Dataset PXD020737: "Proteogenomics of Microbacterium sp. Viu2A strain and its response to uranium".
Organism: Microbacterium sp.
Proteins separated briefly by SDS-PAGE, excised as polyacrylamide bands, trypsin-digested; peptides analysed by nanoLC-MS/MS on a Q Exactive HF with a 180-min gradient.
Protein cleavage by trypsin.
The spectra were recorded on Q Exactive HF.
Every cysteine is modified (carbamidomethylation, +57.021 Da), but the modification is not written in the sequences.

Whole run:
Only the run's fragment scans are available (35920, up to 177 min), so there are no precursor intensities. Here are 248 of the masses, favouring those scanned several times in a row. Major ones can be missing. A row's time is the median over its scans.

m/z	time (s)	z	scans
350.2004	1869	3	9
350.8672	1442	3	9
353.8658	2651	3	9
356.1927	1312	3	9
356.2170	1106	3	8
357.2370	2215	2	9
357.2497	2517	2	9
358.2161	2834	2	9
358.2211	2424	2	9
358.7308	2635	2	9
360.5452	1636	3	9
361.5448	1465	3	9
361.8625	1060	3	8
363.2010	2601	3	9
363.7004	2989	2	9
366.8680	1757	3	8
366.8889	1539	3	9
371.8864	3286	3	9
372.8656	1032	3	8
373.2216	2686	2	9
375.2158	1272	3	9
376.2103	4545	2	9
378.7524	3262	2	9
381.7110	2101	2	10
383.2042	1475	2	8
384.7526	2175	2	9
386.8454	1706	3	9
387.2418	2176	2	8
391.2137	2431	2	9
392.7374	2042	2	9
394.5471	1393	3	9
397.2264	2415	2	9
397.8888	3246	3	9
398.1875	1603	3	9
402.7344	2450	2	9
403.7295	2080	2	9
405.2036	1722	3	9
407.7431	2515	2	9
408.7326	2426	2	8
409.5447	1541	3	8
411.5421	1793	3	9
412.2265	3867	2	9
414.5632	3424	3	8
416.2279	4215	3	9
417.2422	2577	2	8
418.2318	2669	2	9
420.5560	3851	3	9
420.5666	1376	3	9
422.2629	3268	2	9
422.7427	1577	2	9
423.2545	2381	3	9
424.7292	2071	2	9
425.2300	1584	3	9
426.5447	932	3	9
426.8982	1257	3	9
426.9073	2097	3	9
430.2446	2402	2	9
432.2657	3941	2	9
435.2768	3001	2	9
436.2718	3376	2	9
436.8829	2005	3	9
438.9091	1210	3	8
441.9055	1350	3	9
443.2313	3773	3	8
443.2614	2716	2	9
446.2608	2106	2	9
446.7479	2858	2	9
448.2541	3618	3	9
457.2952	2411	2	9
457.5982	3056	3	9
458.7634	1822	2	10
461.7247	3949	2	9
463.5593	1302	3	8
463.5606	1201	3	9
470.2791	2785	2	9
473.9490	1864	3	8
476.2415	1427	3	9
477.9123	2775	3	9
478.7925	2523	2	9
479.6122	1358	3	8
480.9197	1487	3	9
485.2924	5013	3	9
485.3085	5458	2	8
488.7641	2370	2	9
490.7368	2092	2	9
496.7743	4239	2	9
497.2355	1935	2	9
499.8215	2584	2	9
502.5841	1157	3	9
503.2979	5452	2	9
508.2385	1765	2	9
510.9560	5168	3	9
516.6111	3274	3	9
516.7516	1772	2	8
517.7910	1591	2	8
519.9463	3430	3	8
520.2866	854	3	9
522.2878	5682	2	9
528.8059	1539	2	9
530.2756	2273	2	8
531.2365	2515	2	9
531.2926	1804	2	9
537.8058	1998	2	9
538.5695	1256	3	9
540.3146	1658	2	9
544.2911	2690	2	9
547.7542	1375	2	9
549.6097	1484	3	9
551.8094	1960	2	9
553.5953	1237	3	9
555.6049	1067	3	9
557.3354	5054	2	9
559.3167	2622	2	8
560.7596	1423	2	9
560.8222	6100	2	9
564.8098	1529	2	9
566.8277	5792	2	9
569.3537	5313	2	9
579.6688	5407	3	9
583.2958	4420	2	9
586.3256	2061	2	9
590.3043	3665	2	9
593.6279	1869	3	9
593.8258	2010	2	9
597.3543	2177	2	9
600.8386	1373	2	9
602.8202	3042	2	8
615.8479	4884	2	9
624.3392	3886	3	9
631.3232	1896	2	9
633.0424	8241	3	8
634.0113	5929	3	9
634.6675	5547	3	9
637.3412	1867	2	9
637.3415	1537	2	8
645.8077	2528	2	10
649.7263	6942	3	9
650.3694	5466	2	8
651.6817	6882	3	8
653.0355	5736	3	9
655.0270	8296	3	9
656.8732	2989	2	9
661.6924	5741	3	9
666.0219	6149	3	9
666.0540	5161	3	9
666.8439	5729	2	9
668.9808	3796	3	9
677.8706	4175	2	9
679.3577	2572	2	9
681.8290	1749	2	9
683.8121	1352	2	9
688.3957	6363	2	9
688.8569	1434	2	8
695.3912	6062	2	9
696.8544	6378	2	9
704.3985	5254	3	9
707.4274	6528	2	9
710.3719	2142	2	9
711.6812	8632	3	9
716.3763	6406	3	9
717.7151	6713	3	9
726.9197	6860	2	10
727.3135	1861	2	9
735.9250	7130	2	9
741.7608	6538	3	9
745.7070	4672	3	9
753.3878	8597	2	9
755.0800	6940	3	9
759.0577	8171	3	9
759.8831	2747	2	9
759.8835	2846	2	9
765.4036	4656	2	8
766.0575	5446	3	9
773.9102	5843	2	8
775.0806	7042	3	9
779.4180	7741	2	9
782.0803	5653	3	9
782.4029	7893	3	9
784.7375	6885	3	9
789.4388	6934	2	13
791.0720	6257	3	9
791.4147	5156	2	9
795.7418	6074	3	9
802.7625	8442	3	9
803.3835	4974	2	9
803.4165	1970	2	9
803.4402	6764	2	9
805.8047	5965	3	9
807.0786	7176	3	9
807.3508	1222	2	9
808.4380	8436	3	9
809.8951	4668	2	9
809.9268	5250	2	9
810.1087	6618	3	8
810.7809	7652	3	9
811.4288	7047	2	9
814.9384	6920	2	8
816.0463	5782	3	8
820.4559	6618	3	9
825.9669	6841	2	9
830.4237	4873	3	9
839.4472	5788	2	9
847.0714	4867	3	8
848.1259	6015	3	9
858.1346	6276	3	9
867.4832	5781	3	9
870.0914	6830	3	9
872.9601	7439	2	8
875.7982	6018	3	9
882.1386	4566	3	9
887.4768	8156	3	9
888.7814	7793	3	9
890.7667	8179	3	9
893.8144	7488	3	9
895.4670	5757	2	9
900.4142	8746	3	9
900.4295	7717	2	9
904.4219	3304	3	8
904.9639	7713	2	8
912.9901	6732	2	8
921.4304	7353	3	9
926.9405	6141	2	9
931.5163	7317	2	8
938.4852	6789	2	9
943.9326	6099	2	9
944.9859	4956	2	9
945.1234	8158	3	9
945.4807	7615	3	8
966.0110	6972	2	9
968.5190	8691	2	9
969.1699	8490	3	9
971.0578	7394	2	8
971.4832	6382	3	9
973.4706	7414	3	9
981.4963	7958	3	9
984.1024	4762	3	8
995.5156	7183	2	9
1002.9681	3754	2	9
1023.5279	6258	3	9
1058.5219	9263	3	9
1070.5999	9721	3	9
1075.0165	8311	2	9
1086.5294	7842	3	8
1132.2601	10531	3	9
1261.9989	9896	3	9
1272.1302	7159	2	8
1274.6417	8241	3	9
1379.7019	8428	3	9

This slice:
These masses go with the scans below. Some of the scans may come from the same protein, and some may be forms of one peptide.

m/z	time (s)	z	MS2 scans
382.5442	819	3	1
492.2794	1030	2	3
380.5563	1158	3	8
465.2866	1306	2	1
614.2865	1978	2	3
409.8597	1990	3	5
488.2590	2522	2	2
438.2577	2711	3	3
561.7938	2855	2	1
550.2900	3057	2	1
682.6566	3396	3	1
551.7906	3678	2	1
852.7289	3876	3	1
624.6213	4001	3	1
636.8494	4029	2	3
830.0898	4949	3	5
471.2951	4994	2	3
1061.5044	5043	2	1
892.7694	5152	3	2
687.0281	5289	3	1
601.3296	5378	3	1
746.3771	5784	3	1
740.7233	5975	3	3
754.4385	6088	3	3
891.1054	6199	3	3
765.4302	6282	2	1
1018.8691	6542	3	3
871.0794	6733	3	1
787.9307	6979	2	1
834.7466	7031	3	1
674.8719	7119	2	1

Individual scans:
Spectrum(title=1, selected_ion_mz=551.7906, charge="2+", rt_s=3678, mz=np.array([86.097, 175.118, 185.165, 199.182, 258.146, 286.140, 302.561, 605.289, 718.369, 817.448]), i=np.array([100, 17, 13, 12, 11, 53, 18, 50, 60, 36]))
Match: DGLVIVSEDR
Posterior probability: 0.90
Identified fragments:
- 175.12: y1
- 605.29: y5
- 718.37: y6
- 817.45: y7
- 286.14: b3
- 258.15: a3
- 86.10: imm(L/I)

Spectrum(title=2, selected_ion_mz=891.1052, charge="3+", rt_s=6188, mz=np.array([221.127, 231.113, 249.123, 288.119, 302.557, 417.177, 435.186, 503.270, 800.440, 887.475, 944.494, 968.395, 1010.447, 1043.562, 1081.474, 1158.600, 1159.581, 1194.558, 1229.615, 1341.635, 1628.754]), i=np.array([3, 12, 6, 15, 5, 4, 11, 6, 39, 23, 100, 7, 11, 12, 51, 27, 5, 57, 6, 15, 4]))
Match: no confident match

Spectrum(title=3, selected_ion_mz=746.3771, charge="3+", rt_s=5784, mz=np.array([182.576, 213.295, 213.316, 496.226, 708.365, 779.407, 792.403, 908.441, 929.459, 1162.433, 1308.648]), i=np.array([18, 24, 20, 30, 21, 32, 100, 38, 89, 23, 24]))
Match: IRPFYDHPGFVEAFETGVR
Posterior probability: 0.90
Identified fragments:
- 708.37: y6
- 779.41: y7
- 908.44: y8
- 1308.65: y12
- 792.40: b6
- 929.46: b7

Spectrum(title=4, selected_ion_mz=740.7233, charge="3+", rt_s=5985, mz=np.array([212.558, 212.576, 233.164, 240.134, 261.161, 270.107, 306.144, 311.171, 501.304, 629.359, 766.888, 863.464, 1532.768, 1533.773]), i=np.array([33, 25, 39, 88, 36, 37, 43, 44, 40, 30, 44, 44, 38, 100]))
Match: GISAFLVPGDSEALSFGAPEKK
Posterior probability: 0.60
Identified fragments:
- 501.30: y4
- 629.36: y6
- 863.46: y8
- 1532.77: y15
- 766.89: y15²⁺
- 240.13: b3-H2O
- 311.17: b4-H2O
- 233.16: internal-FL-CO
- 261.16: internal-FL
- 270.11: internal-PGD
- 306.14: internal-SAF

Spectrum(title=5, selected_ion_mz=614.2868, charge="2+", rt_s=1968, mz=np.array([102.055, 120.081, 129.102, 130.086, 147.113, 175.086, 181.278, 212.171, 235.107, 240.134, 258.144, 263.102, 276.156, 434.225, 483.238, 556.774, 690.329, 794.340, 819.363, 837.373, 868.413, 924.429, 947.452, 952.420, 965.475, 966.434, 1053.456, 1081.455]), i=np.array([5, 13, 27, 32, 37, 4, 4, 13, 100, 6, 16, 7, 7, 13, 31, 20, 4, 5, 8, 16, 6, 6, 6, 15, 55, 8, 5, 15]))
Match: DFPYRDSAEK
Posterior probability: 0.99
Identified fragments:
- 147.11: y1
- 276.16: y2
- 434.23: y4
- 868.41: y7
- 965.48: y8
- 483.24: y8²⁺
- 556.77: y9²⁺
- 263.10: b2
- 794.34: b6
- 952.42: b8
- 1081.46: b9
- 129.10: y1-H2O
- 130.09: y1-NH3
- 258.14: y2-H2O
- 947.45: y8-H2O
- 235.11: a2
- 924.43: a8
- 102.06: imm(E)
- 120.08: imm(F)

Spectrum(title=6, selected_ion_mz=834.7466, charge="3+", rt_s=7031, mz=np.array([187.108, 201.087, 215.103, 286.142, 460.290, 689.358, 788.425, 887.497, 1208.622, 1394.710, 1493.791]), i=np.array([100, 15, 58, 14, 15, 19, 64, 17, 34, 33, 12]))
Match: DVAEADALSHVWGYTVVNDITAR
Posterior probability: 0.90
Identified fragments:
- 460.29: y4
- 689.36: y6
- 788.43: y7
- 887.50: y8
- 1208.62: y11
- 1394.71: y12
- 1493.79: y13
- 215.10: b2
- 286.14: b3
- 187.11: a2
- 201.09: internal-AE

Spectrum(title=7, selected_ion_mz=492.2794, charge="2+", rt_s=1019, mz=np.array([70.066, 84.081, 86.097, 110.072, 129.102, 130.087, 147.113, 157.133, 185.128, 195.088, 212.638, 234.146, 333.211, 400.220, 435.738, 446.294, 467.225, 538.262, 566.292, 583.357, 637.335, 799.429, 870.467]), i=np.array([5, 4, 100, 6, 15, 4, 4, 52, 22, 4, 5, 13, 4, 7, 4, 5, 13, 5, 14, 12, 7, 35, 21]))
Match: IASEHLVSK
Posterior probability: 0.99
Identified fragments:
- 147.11: y1
- 234.15: y2
- 333.21: y3
- 446.29: y4
- 583.36: y5
- 799.43: y7
- 400.22: y7²⁺
- 870.47: y8
- 435.74: y8²⁺
- 185.13: b2
- 538.26: b5
- 129.10: y1-H2O
- 130.09: y1-NH3
- 157.13: a2
- 467.23: internal-SEHL
- 84.08: imm(K-NH3)
- 86.10: imm(L/I)
- 110.07: imm(H)

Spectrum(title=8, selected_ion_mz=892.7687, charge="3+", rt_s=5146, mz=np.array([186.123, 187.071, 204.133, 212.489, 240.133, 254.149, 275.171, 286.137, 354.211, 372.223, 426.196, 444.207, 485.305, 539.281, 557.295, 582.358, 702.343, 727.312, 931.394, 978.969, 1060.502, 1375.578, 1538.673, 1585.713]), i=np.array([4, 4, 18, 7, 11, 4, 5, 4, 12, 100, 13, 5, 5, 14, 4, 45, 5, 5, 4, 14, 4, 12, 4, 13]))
Match: ADVGTLYPGYGTNHGFEESVPLPAGK
Posterior probability: 0.90
Identified fragments:
- 204.13: y2
- 275.17: y3
- 372.22: y4
- 485.31: y5
- 582.36: y6
- 978.97: y19²⁺
- 1060.50: y20²⁺
- 187.07: b2
- 286.14: b3
- 444.21: b5
- 557.30: b6
- 186.12: y2-H2O
- 354.21: y4-H2O
- 426.20: b5-H2O
- 539.28: b6-H2O
- 702.34: b7-H2O

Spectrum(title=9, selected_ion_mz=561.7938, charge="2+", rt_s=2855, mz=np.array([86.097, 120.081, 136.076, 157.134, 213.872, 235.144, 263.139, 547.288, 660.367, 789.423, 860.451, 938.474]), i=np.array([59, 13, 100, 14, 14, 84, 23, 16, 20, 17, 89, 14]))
Match: YVAELAEATR
Posterior probability: 0.90
Identified fragments:
- 547.29: y5
- 660.37: y6
- 789.42: y7
- 860.45: y8
- 263.14: b2
- 235.14: a2
- 86.10: imm(L/I)
- 136.08: imm(Y)

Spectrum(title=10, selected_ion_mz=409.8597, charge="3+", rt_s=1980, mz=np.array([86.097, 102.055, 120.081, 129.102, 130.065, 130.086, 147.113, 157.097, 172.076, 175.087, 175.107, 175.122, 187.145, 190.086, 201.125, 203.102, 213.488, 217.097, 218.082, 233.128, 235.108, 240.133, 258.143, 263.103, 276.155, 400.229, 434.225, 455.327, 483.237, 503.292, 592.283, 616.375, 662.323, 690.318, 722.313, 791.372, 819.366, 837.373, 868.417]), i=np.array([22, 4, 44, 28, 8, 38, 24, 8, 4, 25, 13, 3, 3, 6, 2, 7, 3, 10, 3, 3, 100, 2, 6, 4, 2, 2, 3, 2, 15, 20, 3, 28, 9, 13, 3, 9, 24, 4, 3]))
The same neutral mass as scan 5, in a different charge state and at about the same time. The peaks in common include that scan's b2, y1, y2, y4, y7 and y8²⁺.
Match: DFPYRDSAEK
Posterior probability: 0.99
Identified fragments:
- 147.11: y1
- 276.16: y2
- 434.23: y4
- 868.42: y7
- 483.24: y8²⁺
- 263.10: b2
- 129.10: y1-H2O
- 130.09: y1-NH3
- 258.14: y2-H2O
- 235.11: a2
- 690.32: internal-PYRDSA
- 102.06: imm(E)
- 120.08: imm(F)

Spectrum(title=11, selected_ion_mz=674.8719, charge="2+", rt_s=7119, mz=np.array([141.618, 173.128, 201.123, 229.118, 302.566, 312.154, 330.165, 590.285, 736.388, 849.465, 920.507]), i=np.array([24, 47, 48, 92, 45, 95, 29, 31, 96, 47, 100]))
Match: LDTVAIFEELAK
Posterior probability: 0.90
Identified fragments:
- 736.39: y6
- 849.47: y7
- 920.51: y8
- 229.12: b2
- 330.17: b3
- 312.15: b3-H2O
- 201.12: a2

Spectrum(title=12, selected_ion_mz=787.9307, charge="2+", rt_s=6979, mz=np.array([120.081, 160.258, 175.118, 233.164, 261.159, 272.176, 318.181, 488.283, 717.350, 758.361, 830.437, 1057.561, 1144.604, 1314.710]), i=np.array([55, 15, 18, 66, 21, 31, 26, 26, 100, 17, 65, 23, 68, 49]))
Match: FLGLSNLIGGDLAER
Posterior probability: 0.99
Identified fragments:
- 175.12: y1
- 488.28: y4
- 717.35: y7
- 830.44: y8
- 1057.56: y10
- 1144.60: y11
- 1314.71: y13
- 261.16: b2
- 318.18: b3
- 233.16: a2
- 120.08: imm(F)

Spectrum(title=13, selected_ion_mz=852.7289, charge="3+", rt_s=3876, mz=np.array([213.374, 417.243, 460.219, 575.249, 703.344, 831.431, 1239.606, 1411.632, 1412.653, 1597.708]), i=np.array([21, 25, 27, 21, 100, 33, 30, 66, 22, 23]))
Match: AMKEDGVDIWGDGSTYKGNDIER
Posterior probability: 0.90
Identified fragments:
- 417.24: y3
- 703.34: y6
- 831.43: y7
- 1239.61: y11
- 1411.63: y13
- 1597.71: y14
- 460.22: b4
- 575.25: b5

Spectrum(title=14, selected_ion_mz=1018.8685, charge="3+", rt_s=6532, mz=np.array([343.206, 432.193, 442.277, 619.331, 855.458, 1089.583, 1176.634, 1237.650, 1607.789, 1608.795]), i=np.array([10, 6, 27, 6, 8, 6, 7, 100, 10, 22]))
Match: LVELLGHPTESPYGNPIPGLDQLGDVPAR
Posterior probability: 0.90
Identified fragments:
- 343.21: y3
- 442.28: y4
- 855.46: y8
- 1237.65: y12
- 619.33: y12²⁺
- 1089.58: b10
- 1176.63: b11
- 1607.79: b15

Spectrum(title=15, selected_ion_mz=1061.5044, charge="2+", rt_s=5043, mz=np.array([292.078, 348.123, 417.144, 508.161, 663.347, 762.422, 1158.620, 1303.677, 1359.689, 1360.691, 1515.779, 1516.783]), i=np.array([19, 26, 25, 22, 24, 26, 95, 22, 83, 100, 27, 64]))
Match: TDMCVGVGGSPEGIVTACAIK
Posterior probability: 0.90
Identified fragments:
- 663.35: y6
- 762.42: y7
- 1158.62: y11
- 1359.69: y14
- 1515.78: y16
- 348.12: b3
- 508.16: b4
- 292.08: internal-MC
- 1360.69: y14 13C

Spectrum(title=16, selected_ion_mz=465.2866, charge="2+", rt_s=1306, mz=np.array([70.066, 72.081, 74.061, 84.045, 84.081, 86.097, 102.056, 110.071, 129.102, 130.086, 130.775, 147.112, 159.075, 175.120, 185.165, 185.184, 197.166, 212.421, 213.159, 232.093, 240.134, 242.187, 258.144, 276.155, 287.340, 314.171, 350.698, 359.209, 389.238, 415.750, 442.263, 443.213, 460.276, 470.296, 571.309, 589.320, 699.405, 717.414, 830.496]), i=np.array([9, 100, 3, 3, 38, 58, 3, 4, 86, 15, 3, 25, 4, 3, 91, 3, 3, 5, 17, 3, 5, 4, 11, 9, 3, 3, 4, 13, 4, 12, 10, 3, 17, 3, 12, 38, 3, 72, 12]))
Match: VLKEALEK
Posterior probability: 0.99
Identified fragments:
- 147.11: y1
- 276.16: y2
- 389.24: y3
- 460.28: y4
- 589.32: y5
- 717.41: y6
- 359.21: y6²⁺
- 830.50: y7
- 415.75: y7²⁺
- 213.16: b2
- 470.30: b4
- 129.10: y1-H2O
- 130.09: y1-NH3
- 258.14: y2-H2O
- 442.26: y4-H2O
- 571.31: y5-H2O
- 699.41: y6-H2O
- 350.70: y6-NH3²⁺
- 185.17: a2
- 242.19: internal-LK
- 314.17: internal-EAL
- 443.21: internal-EALE
- 72.08: imm(V)
- 84.05: imm(E-H2O)
- 84.08: imm(K-NH3)
- 86.10: imm(L/I)
- 102.06: imm(E)

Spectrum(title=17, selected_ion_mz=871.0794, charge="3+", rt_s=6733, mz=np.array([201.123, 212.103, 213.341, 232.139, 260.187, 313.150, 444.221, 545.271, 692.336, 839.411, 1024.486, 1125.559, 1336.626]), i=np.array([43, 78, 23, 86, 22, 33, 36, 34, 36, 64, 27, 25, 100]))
Match: DLTTGTTLDDEIPNTGGAFFTPDGR
Posterior probability: 0.90
Identified fragments:
- 232.14: y2
- 444.22: y4
- 545.27: y5
- 692.34: y6
- 839.41: y7
- 1024.49: y10
- 1336.63: y13
- 201.12: a2
- 212.10: internal-PN
- 313.15: internal-PNT

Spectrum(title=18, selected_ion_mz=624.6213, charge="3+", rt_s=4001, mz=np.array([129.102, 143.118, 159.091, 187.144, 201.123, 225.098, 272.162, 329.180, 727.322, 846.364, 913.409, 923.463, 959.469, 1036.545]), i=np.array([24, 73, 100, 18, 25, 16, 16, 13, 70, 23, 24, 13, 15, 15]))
Match: AMKEDGVDIWGDGSTYK
Posterior probability: 0.60
Identified fragments:
- 727.32: y7
- 913.41: y8
- 846.36: b8
- 959.47: b9
- 129.10: y1-H2O
- 159.09: imm(W)

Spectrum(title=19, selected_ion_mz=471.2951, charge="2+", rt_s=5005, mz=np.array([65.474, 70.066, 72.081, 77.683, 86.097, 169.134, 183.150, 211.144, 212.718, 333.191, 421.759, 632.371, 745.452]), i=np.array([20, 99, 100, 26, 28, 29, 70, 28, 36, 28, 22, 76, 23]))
Match: VPISLVWK
Posterior probability: 0.99
Identified fragments:
- 333.19: y2
- 632.37: y5
- 745.45: y6
- 421.76: y7²⁺
- 169.13: a2
- 183.15: internal-PI-CO
- 211.14: internal-PI
- 70.07: imm(P)
- 72.08: imm(V)
- 86.10: imm(L/I)

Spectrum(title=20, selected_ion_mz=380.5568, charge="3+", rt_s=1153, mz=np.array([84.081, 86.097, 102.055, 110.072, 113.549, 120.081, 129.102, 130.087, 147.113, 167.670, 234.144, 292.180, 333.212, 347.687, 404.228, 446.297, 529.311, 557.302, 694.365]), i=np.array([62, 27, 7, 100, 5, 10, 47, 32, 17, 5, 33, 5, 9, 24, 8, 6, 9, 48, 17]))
Compared with scan 7, this peptide measures about 156.10 Da heavier. Shared peaks include that scan's y1, y2, y3 and y4. Shifted by that mass: that scan's b5 to 694.37 (b6 here).
Match: RIASEHLVSK
Posterior probability: 0.99
Identified fragments:
- 147.11: y1
- 234.14: y2
- 333.21: y3
- 446.30: y4
- 292.18: y5²⁺
- 557.30: b5
- 694.37: b6
- 347.69: b6²⁺
- 404.23: b7²⁺
- 129.10: y1-H2O
- 130.09: y1-NH3
- 529.31: a5
- 84.08: imm(K-NH3)
- 86.10: imm(L/I)
- 102.06: imm(E)
- 110.07: imm(H)

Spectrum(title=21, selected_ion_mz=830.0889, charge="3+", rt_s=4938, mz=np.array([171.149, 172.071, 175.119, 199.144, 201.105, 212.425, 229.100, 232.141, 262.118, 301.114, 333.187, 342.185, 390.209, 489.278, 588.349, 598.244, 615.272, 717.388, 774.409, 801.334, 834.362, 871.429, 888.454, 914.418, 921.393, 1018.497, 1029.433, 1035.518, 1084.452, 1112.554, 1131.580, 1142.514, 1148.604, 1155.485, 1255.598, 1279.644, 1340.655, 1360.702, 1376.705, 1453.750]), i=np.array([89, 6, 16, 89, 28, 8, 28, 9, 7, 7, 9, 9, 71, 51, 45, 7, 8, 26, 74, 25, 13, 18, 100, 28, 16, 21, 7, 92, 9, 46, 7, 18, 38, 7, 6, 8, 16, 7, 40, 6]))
Match: VVIGEGEKDNAPMLFNGEVVGTGR
Posterior probability: 0.99
Identified fragments:
- 175.12: y1
- 232.14: y2
- 333.19: y3
- 390.21: y4
- 489.28: y5
- 588.35: y6
- 717.39: y7
- 774.41: y8
- 888.45: y9
- 1035.52: y10
- 1148.60: y11
- 1279.64: y12
- 1376.71: y13
- 199.14: b2
- 1112.55: b11
- 1340.66: b13
- 871.43: y9-NH3
- 1018.50: y10-NH3
- 1131.58: y11-NH3
- 171.15: a2
- 172.07: internal-NG
- 201.11: internal-PM-CO
- 229.10: internal-PM
- 262.12: internal-FN
- 301.11: internal-DNA
- 342.19: internal-PML
Another precursor seems to contribute: TSKDLPPQIGVVVAYSGDDAETAR [z=3] - y8 834.36, y9 921.39, y10 1084.45, y11 1155.49

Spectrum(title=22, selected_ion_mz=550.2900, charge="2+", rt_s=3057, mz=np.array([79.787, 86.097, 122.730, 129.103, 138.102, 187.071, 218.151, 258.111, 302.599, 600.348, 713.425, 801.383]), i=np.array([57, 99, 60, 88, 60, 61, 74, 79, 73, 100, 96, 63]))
Match: DAAELSGPALR
Posterior probability: 0.90
Identified fragments:
- 600.35: y6
- 713.43: y7
- 187.07: b2
- 258.11: b3
- 86.10: imm(L/I)

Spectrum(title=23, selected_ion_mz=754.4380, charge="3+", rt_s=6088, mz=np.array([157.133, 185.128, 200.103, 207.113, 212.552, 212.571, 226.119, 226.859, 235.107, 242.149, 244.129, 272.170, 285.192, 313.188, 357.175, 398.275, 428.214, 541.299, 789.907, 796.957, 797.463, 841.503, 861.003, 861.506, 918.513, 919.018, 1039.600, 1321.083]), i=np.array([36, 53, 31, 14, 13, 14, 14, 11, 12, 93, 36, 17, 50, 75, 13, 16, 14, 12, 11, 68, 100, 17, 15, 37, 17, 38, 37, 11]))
Match: LAGALDKPVDEIVVSVLNRPR
Posterior probability: 0.90
Identified fragments:
- 272.17: y2
- 841.50: y7
- 796.96: y14²⁺
- 861.00: y15²⁺
- 918.51: y16²⁺
- 185.13: b2
- 242.15: b3
- 313.19: b4
- 541.30: b6
- 157.13: a2
- 285.19: a4
- 200.10: internal-AGA
- 244.13: internal-DK
- 357.18: internal-GALD
- 797.46: y14²⁺ 13C
- 919.02: y16²⁺ 13C

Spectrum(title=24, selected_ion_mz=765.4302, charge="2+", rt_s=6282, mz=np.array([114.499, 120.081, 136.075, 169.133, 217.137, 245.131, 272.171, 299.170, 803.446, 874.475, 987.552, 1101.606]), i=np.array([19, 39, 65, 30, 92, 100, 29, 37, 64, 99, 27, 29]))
Match: LMLANLAAALYTHK
Posterior probability: 0.90
Identified fragments:
- 803.45: y7
- 874.48: y8
- 987.55: y9
- 1101.61: y10
- 245.13: b2
- 217.14: a2
- 299.17: internal-LAN
- 136.08: imm(Y)

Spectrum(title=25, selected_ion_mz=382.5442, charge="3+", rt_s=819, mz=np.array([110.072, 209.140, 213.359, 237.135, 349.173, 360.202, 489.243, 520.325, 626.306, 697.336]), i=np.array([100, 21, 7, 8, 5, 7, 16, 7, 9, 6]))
Match: HVVLAHEQGR
Posterior probability: 0.75
Other candidates: HVVIAHEQGR [0.25]
Leucine and isoleucine cannot be told apart here.
Identified fragments for the leading candidate:
- 360.20: y3
- 489.24: y4
- 626.31: y5
- 697.34: y6
- 349.17: y6²⁺
- 237.14: b2
- 520.33: b5
- 209.14: a2
- 110.07: imm(H)

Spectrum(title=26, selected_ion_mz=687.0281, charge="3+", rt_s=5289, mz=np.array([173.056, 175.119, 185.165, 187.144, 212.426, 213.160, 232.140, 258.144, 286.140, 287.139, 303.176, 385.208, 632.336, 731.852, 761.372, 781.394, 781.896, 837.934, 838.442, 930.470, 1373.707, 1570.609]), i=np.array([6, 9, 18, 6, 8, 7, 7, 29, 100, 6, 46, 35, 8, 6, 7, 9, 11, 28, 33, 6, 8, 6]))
Match: DGLVIVSEDRTLELTDAGR
Posterior probability: 0.99
Identified fragments:
- 175.12: y1
- 232.14: y2
- 303.18: y3
- 632.34: y6
- 761.37: y7
- 731.85: y13²⁺
- 781.39: y14²⁺
- 837.93: y15²⁺
- 173.06: b2
- 286.14: b3
- 385.21: b4
- 258.14: a3
- 185.17: internal-LV-CO
- 213.16: internal-LV
- 781.90: y14²⁺ 13C
- 838.44: y15²⁺ 13C

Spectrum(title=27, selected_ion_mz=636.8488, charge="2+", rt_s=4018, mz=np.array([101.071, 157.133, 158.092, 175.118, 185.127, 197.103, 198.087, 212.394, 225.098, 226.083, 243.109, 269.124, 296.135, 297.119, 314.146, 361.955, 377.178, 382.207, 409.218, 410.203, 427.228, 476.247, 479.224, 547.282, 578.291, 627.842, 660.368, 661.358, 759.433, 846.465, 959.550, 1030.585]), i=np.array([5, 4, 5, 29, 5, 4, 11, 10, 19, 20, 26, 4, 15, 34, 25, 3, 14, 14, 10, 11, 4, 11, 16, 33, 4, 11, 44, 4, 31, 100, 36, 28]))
Match: QNALSVIAVSDR
Posterior probability: 0.99
Identified fragments:
- 175.12: y1
- 377.18: y3
- 476.25: y4
- 547.28: y5
- 660.37: y6
- 759.43: y7
- 846.47: y8
- 959.55: y9
- 1030.59: y10
- 243.11: b2
- 314.15: b3
- 427.23: b4
- 158.09: y1-NH3
- 225.10: b2-H2O
- 226.08: b2-NH3
- 296.14: b3-H2O
- 297.12: b3-NH3
- 409.22: b4-H2O
- 410.20: b4-NH3
- 101.07: a1
- 627.84: parent-H2O²⁺
- 157.13: internal-AL-CO
- 185.13: internal-AL

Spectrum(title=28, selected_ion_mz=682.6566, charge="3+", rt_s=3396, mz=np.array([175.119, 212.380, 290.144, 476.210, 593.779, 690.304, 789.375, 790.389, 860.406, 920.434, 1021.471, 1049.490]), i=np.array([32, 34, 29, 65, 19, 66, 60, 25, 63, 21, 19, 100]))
Match: REGVEYSVEHAVVDGEDR
Posterior probability: 0.90
Identified fragments:
- 175.12: y1
- 290.14: y2
- 476.21: y4
- 690.30: y6
- 789.38: y7
- 860.41: y8
- 920.43: b8
- 1049.49: b9
- 593.78: b10²⁺

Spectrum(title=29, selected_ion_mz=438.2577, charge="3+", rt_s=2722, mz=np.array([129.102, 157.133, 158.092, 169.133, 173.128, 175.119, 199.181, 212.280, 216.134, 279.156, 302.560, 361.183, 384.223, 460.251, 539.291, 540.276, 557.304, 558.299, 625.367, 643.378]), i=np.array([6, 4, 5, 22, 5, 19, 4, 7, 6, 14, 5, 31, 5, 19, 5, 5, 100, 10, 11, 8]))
Match: SKVLQSLPVGER
Posterior probability: 0.99
Identified fragments:
- 175.12: y1
- 361.18: y3
- 460.25: y4
- 557.30: y5
- 279.16: y5²⁺
- 216.13: b2
- 643.38: b6
- 158.09: y1-NH3
- 539.29: y5-H2O
- 540.28: y5-NH3
- 625.37: b6-H2O

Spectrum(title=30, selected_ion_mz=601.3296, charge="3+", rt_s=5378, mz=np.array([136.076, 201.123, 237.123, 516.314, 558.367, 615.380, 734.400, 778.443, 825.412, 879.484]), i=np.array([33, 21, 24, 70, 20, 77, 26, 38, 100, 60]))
Match: MPVGALDSVVVSGTTAVAK
Posterior probability: 0.60
Identified fragments:
- 734.40: y8
- 516.31: y11²⁺
- 201.12: y2-NH3
- 778.44: y17-H2O²⁺

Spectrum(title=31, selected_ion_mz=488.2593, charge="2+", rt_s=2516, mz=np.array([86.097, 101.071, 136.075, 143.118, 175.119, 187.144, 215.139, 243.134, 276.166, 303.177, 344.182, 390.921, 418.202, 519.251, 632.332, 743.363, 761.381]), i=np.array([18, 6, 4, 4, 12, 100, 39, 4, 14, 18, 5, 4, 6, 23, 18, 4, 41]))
Compared with scan 26, this peptide measures about 1083.56 Da lighter. Recurring here: scan 26's y1, y3, y6 and y7.
Match: TLELTDAGR
Posterior probability: 0.99
Identified fragments:
- 175.12: y1
- 303.18: y3
- 418.20: y4
- 519.25: y5
- 632.33: y6
- 761.38: y7
- 215.14: b2
- 344.18: b3
- 743.36: y7-H2O
- 187.14: a2
- 243.13: internal-LE
- 86.10: imm(L/I)

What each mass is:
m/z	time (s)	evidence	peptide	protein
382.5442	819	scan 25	HVVLAHEQGR (I or L uncertain)	S9 family peptidase (A0AAD3X4F0)
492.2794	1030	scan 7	IASEHLVSK	glpX
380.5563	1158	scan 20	RIASEHLVSK	glpX
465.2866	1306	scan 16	VLKEALEK	Ferrochelatase (A0ACD4B174)
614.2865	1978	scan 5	DFPYRDSAEK	argG
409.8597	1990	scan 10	DFPYRDSAEK	argG
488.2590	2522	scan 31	TLELTDAGR	DtxR family transcriptional regulator (A0A4Y4B1N6)
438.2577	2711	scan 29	SKVLQSLPVGER	argG
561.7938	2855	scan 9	YVAELAEATR	MoxR-like ATPase (A0A4Y4B8H6)
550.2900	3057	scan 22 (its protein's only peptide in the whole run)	DAAELSGPALR	Thiol reductant ABC exporter subunit CydC (A0A4Y4B8A7) (rests on one peptide)
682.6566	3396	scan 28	REGVEYSVEHAVVDGEDR	S9 family peptidase (A0AAD3X4F0)
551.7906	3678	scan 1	DGLVIVSEDR	DtxR family transcriptional regulator (A0A4Y4B1N6)
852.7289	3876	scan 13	AMKEDGVDIWGDGSTYKGNDIER	argG
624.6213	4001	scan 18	AMKEDGVDIWGDGSTYK (uncertain)	argG, if the peptide is right
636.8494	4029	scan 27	QNALSVIAVSDR	glpX
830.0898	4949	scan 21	VVIGEGEKDNAPMLFNGEVVGTGR	glpX
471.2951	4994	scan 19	VPISLVWK	S9 family peptidase (A0AAD3X4F0)
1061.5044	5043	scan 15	TDMCVGVGGSPEGIVTACAIK	glpX
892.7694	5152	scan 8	ADVGTLYPGYGTNHGFEESVPLPAGK	Hemagglutinin (A0AAJ5SJY6)
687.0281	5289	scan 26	DGLVIVSEDRTLELTDAGR	DtxR family transcriptional regulator (A0A4Y4B1N6)
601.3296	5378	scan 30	MPVGALDSVVVSGTTAVAK (uncertain)	Hemagglutinin (A0AAJ5SJY6), if the peptide is right
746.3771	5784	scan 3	IRPFYDHPGFVEAFETGVR	Ferrochelatase (A0ACD4B174)
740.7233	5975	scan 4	GISAFLVPGDSEALSFGAPEKK (uncertain)	Acyl-CoA dehydrogenase family protein (A0AAJ6AML4), if the peptide is right
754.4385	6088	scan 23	LAGALDKPVDEIVVSVLNRPR	glpX
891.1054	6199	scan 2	not assigned	-
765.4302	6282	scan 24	LMLANLAAALYTHK	rplQ
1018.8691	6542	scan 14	LVELLGHPTESPYGNPIPGLDQLGDVPAR	DtxR family transcriptional regulator (A0A4Y4B1N6)
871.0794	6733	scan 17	DLTTGTTLDDEIPNTGGAFFTPDGR	S9 family peptidase (A0AAD3X4F0)
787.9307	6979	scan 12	FLGLSNLIGGDLAER	ABC transporter ATP-binding protein (A0AAD3X309)
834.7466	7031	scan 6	DVAEADALSHVWGYTVVNDITAR	Fumarylacetoacetate hydrolase family protein (A0AAJ5V8H9)
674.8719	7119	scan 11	LDTVAIFEELAK	Acyl-CoA dehydrogenase family protein (A0AAJ6AML4)

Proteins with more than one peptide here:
- Scans 1, 14, 26 and 31: 4 peptides of DtxR family transcriptional regulator (F6W70_04060, A0A4Y4B1N6, Microbacterium maritypicum). These scans cover residues 51-69 and 116-144 of its 233 residues.
- Scans 3 and 16: 2 peptides of Ferrochelatase (NMQ05_09365, A0ACD4B174, Microbacterium maritypicum). These scans cover residues 86-93 and 169-187 of its 394 residues.
- Scans 5, 10, 13 and 29: 3 peptides of Argininosuccinate synthase (argG, A0ACD4B6H0, Microbacterium maritypicum). These scans cover residues 2-13, 117-139 and 180-189 of its 481 residues. Scan 18 may belong here too.
- Scans 7, 15, 20, 21, 23 and 27: 6 peptides of Class II fructose-bisphosphatase (glpX, A0ACD4B3B9, Microbacterium maritypicum). These scans cover residues 65-88, 110-121, 159-179, 215-235 and 317-326 of its 328 residues.
- Scans 17, 19, 25 and 28: 4 peptides of S9 family peptidase (F6W70_06760, A0AAD3X4F0, Microbacterium maritypicum). These scans cover residues 170-194, 278-295, 322-331 and 445-452 of its 699 residues.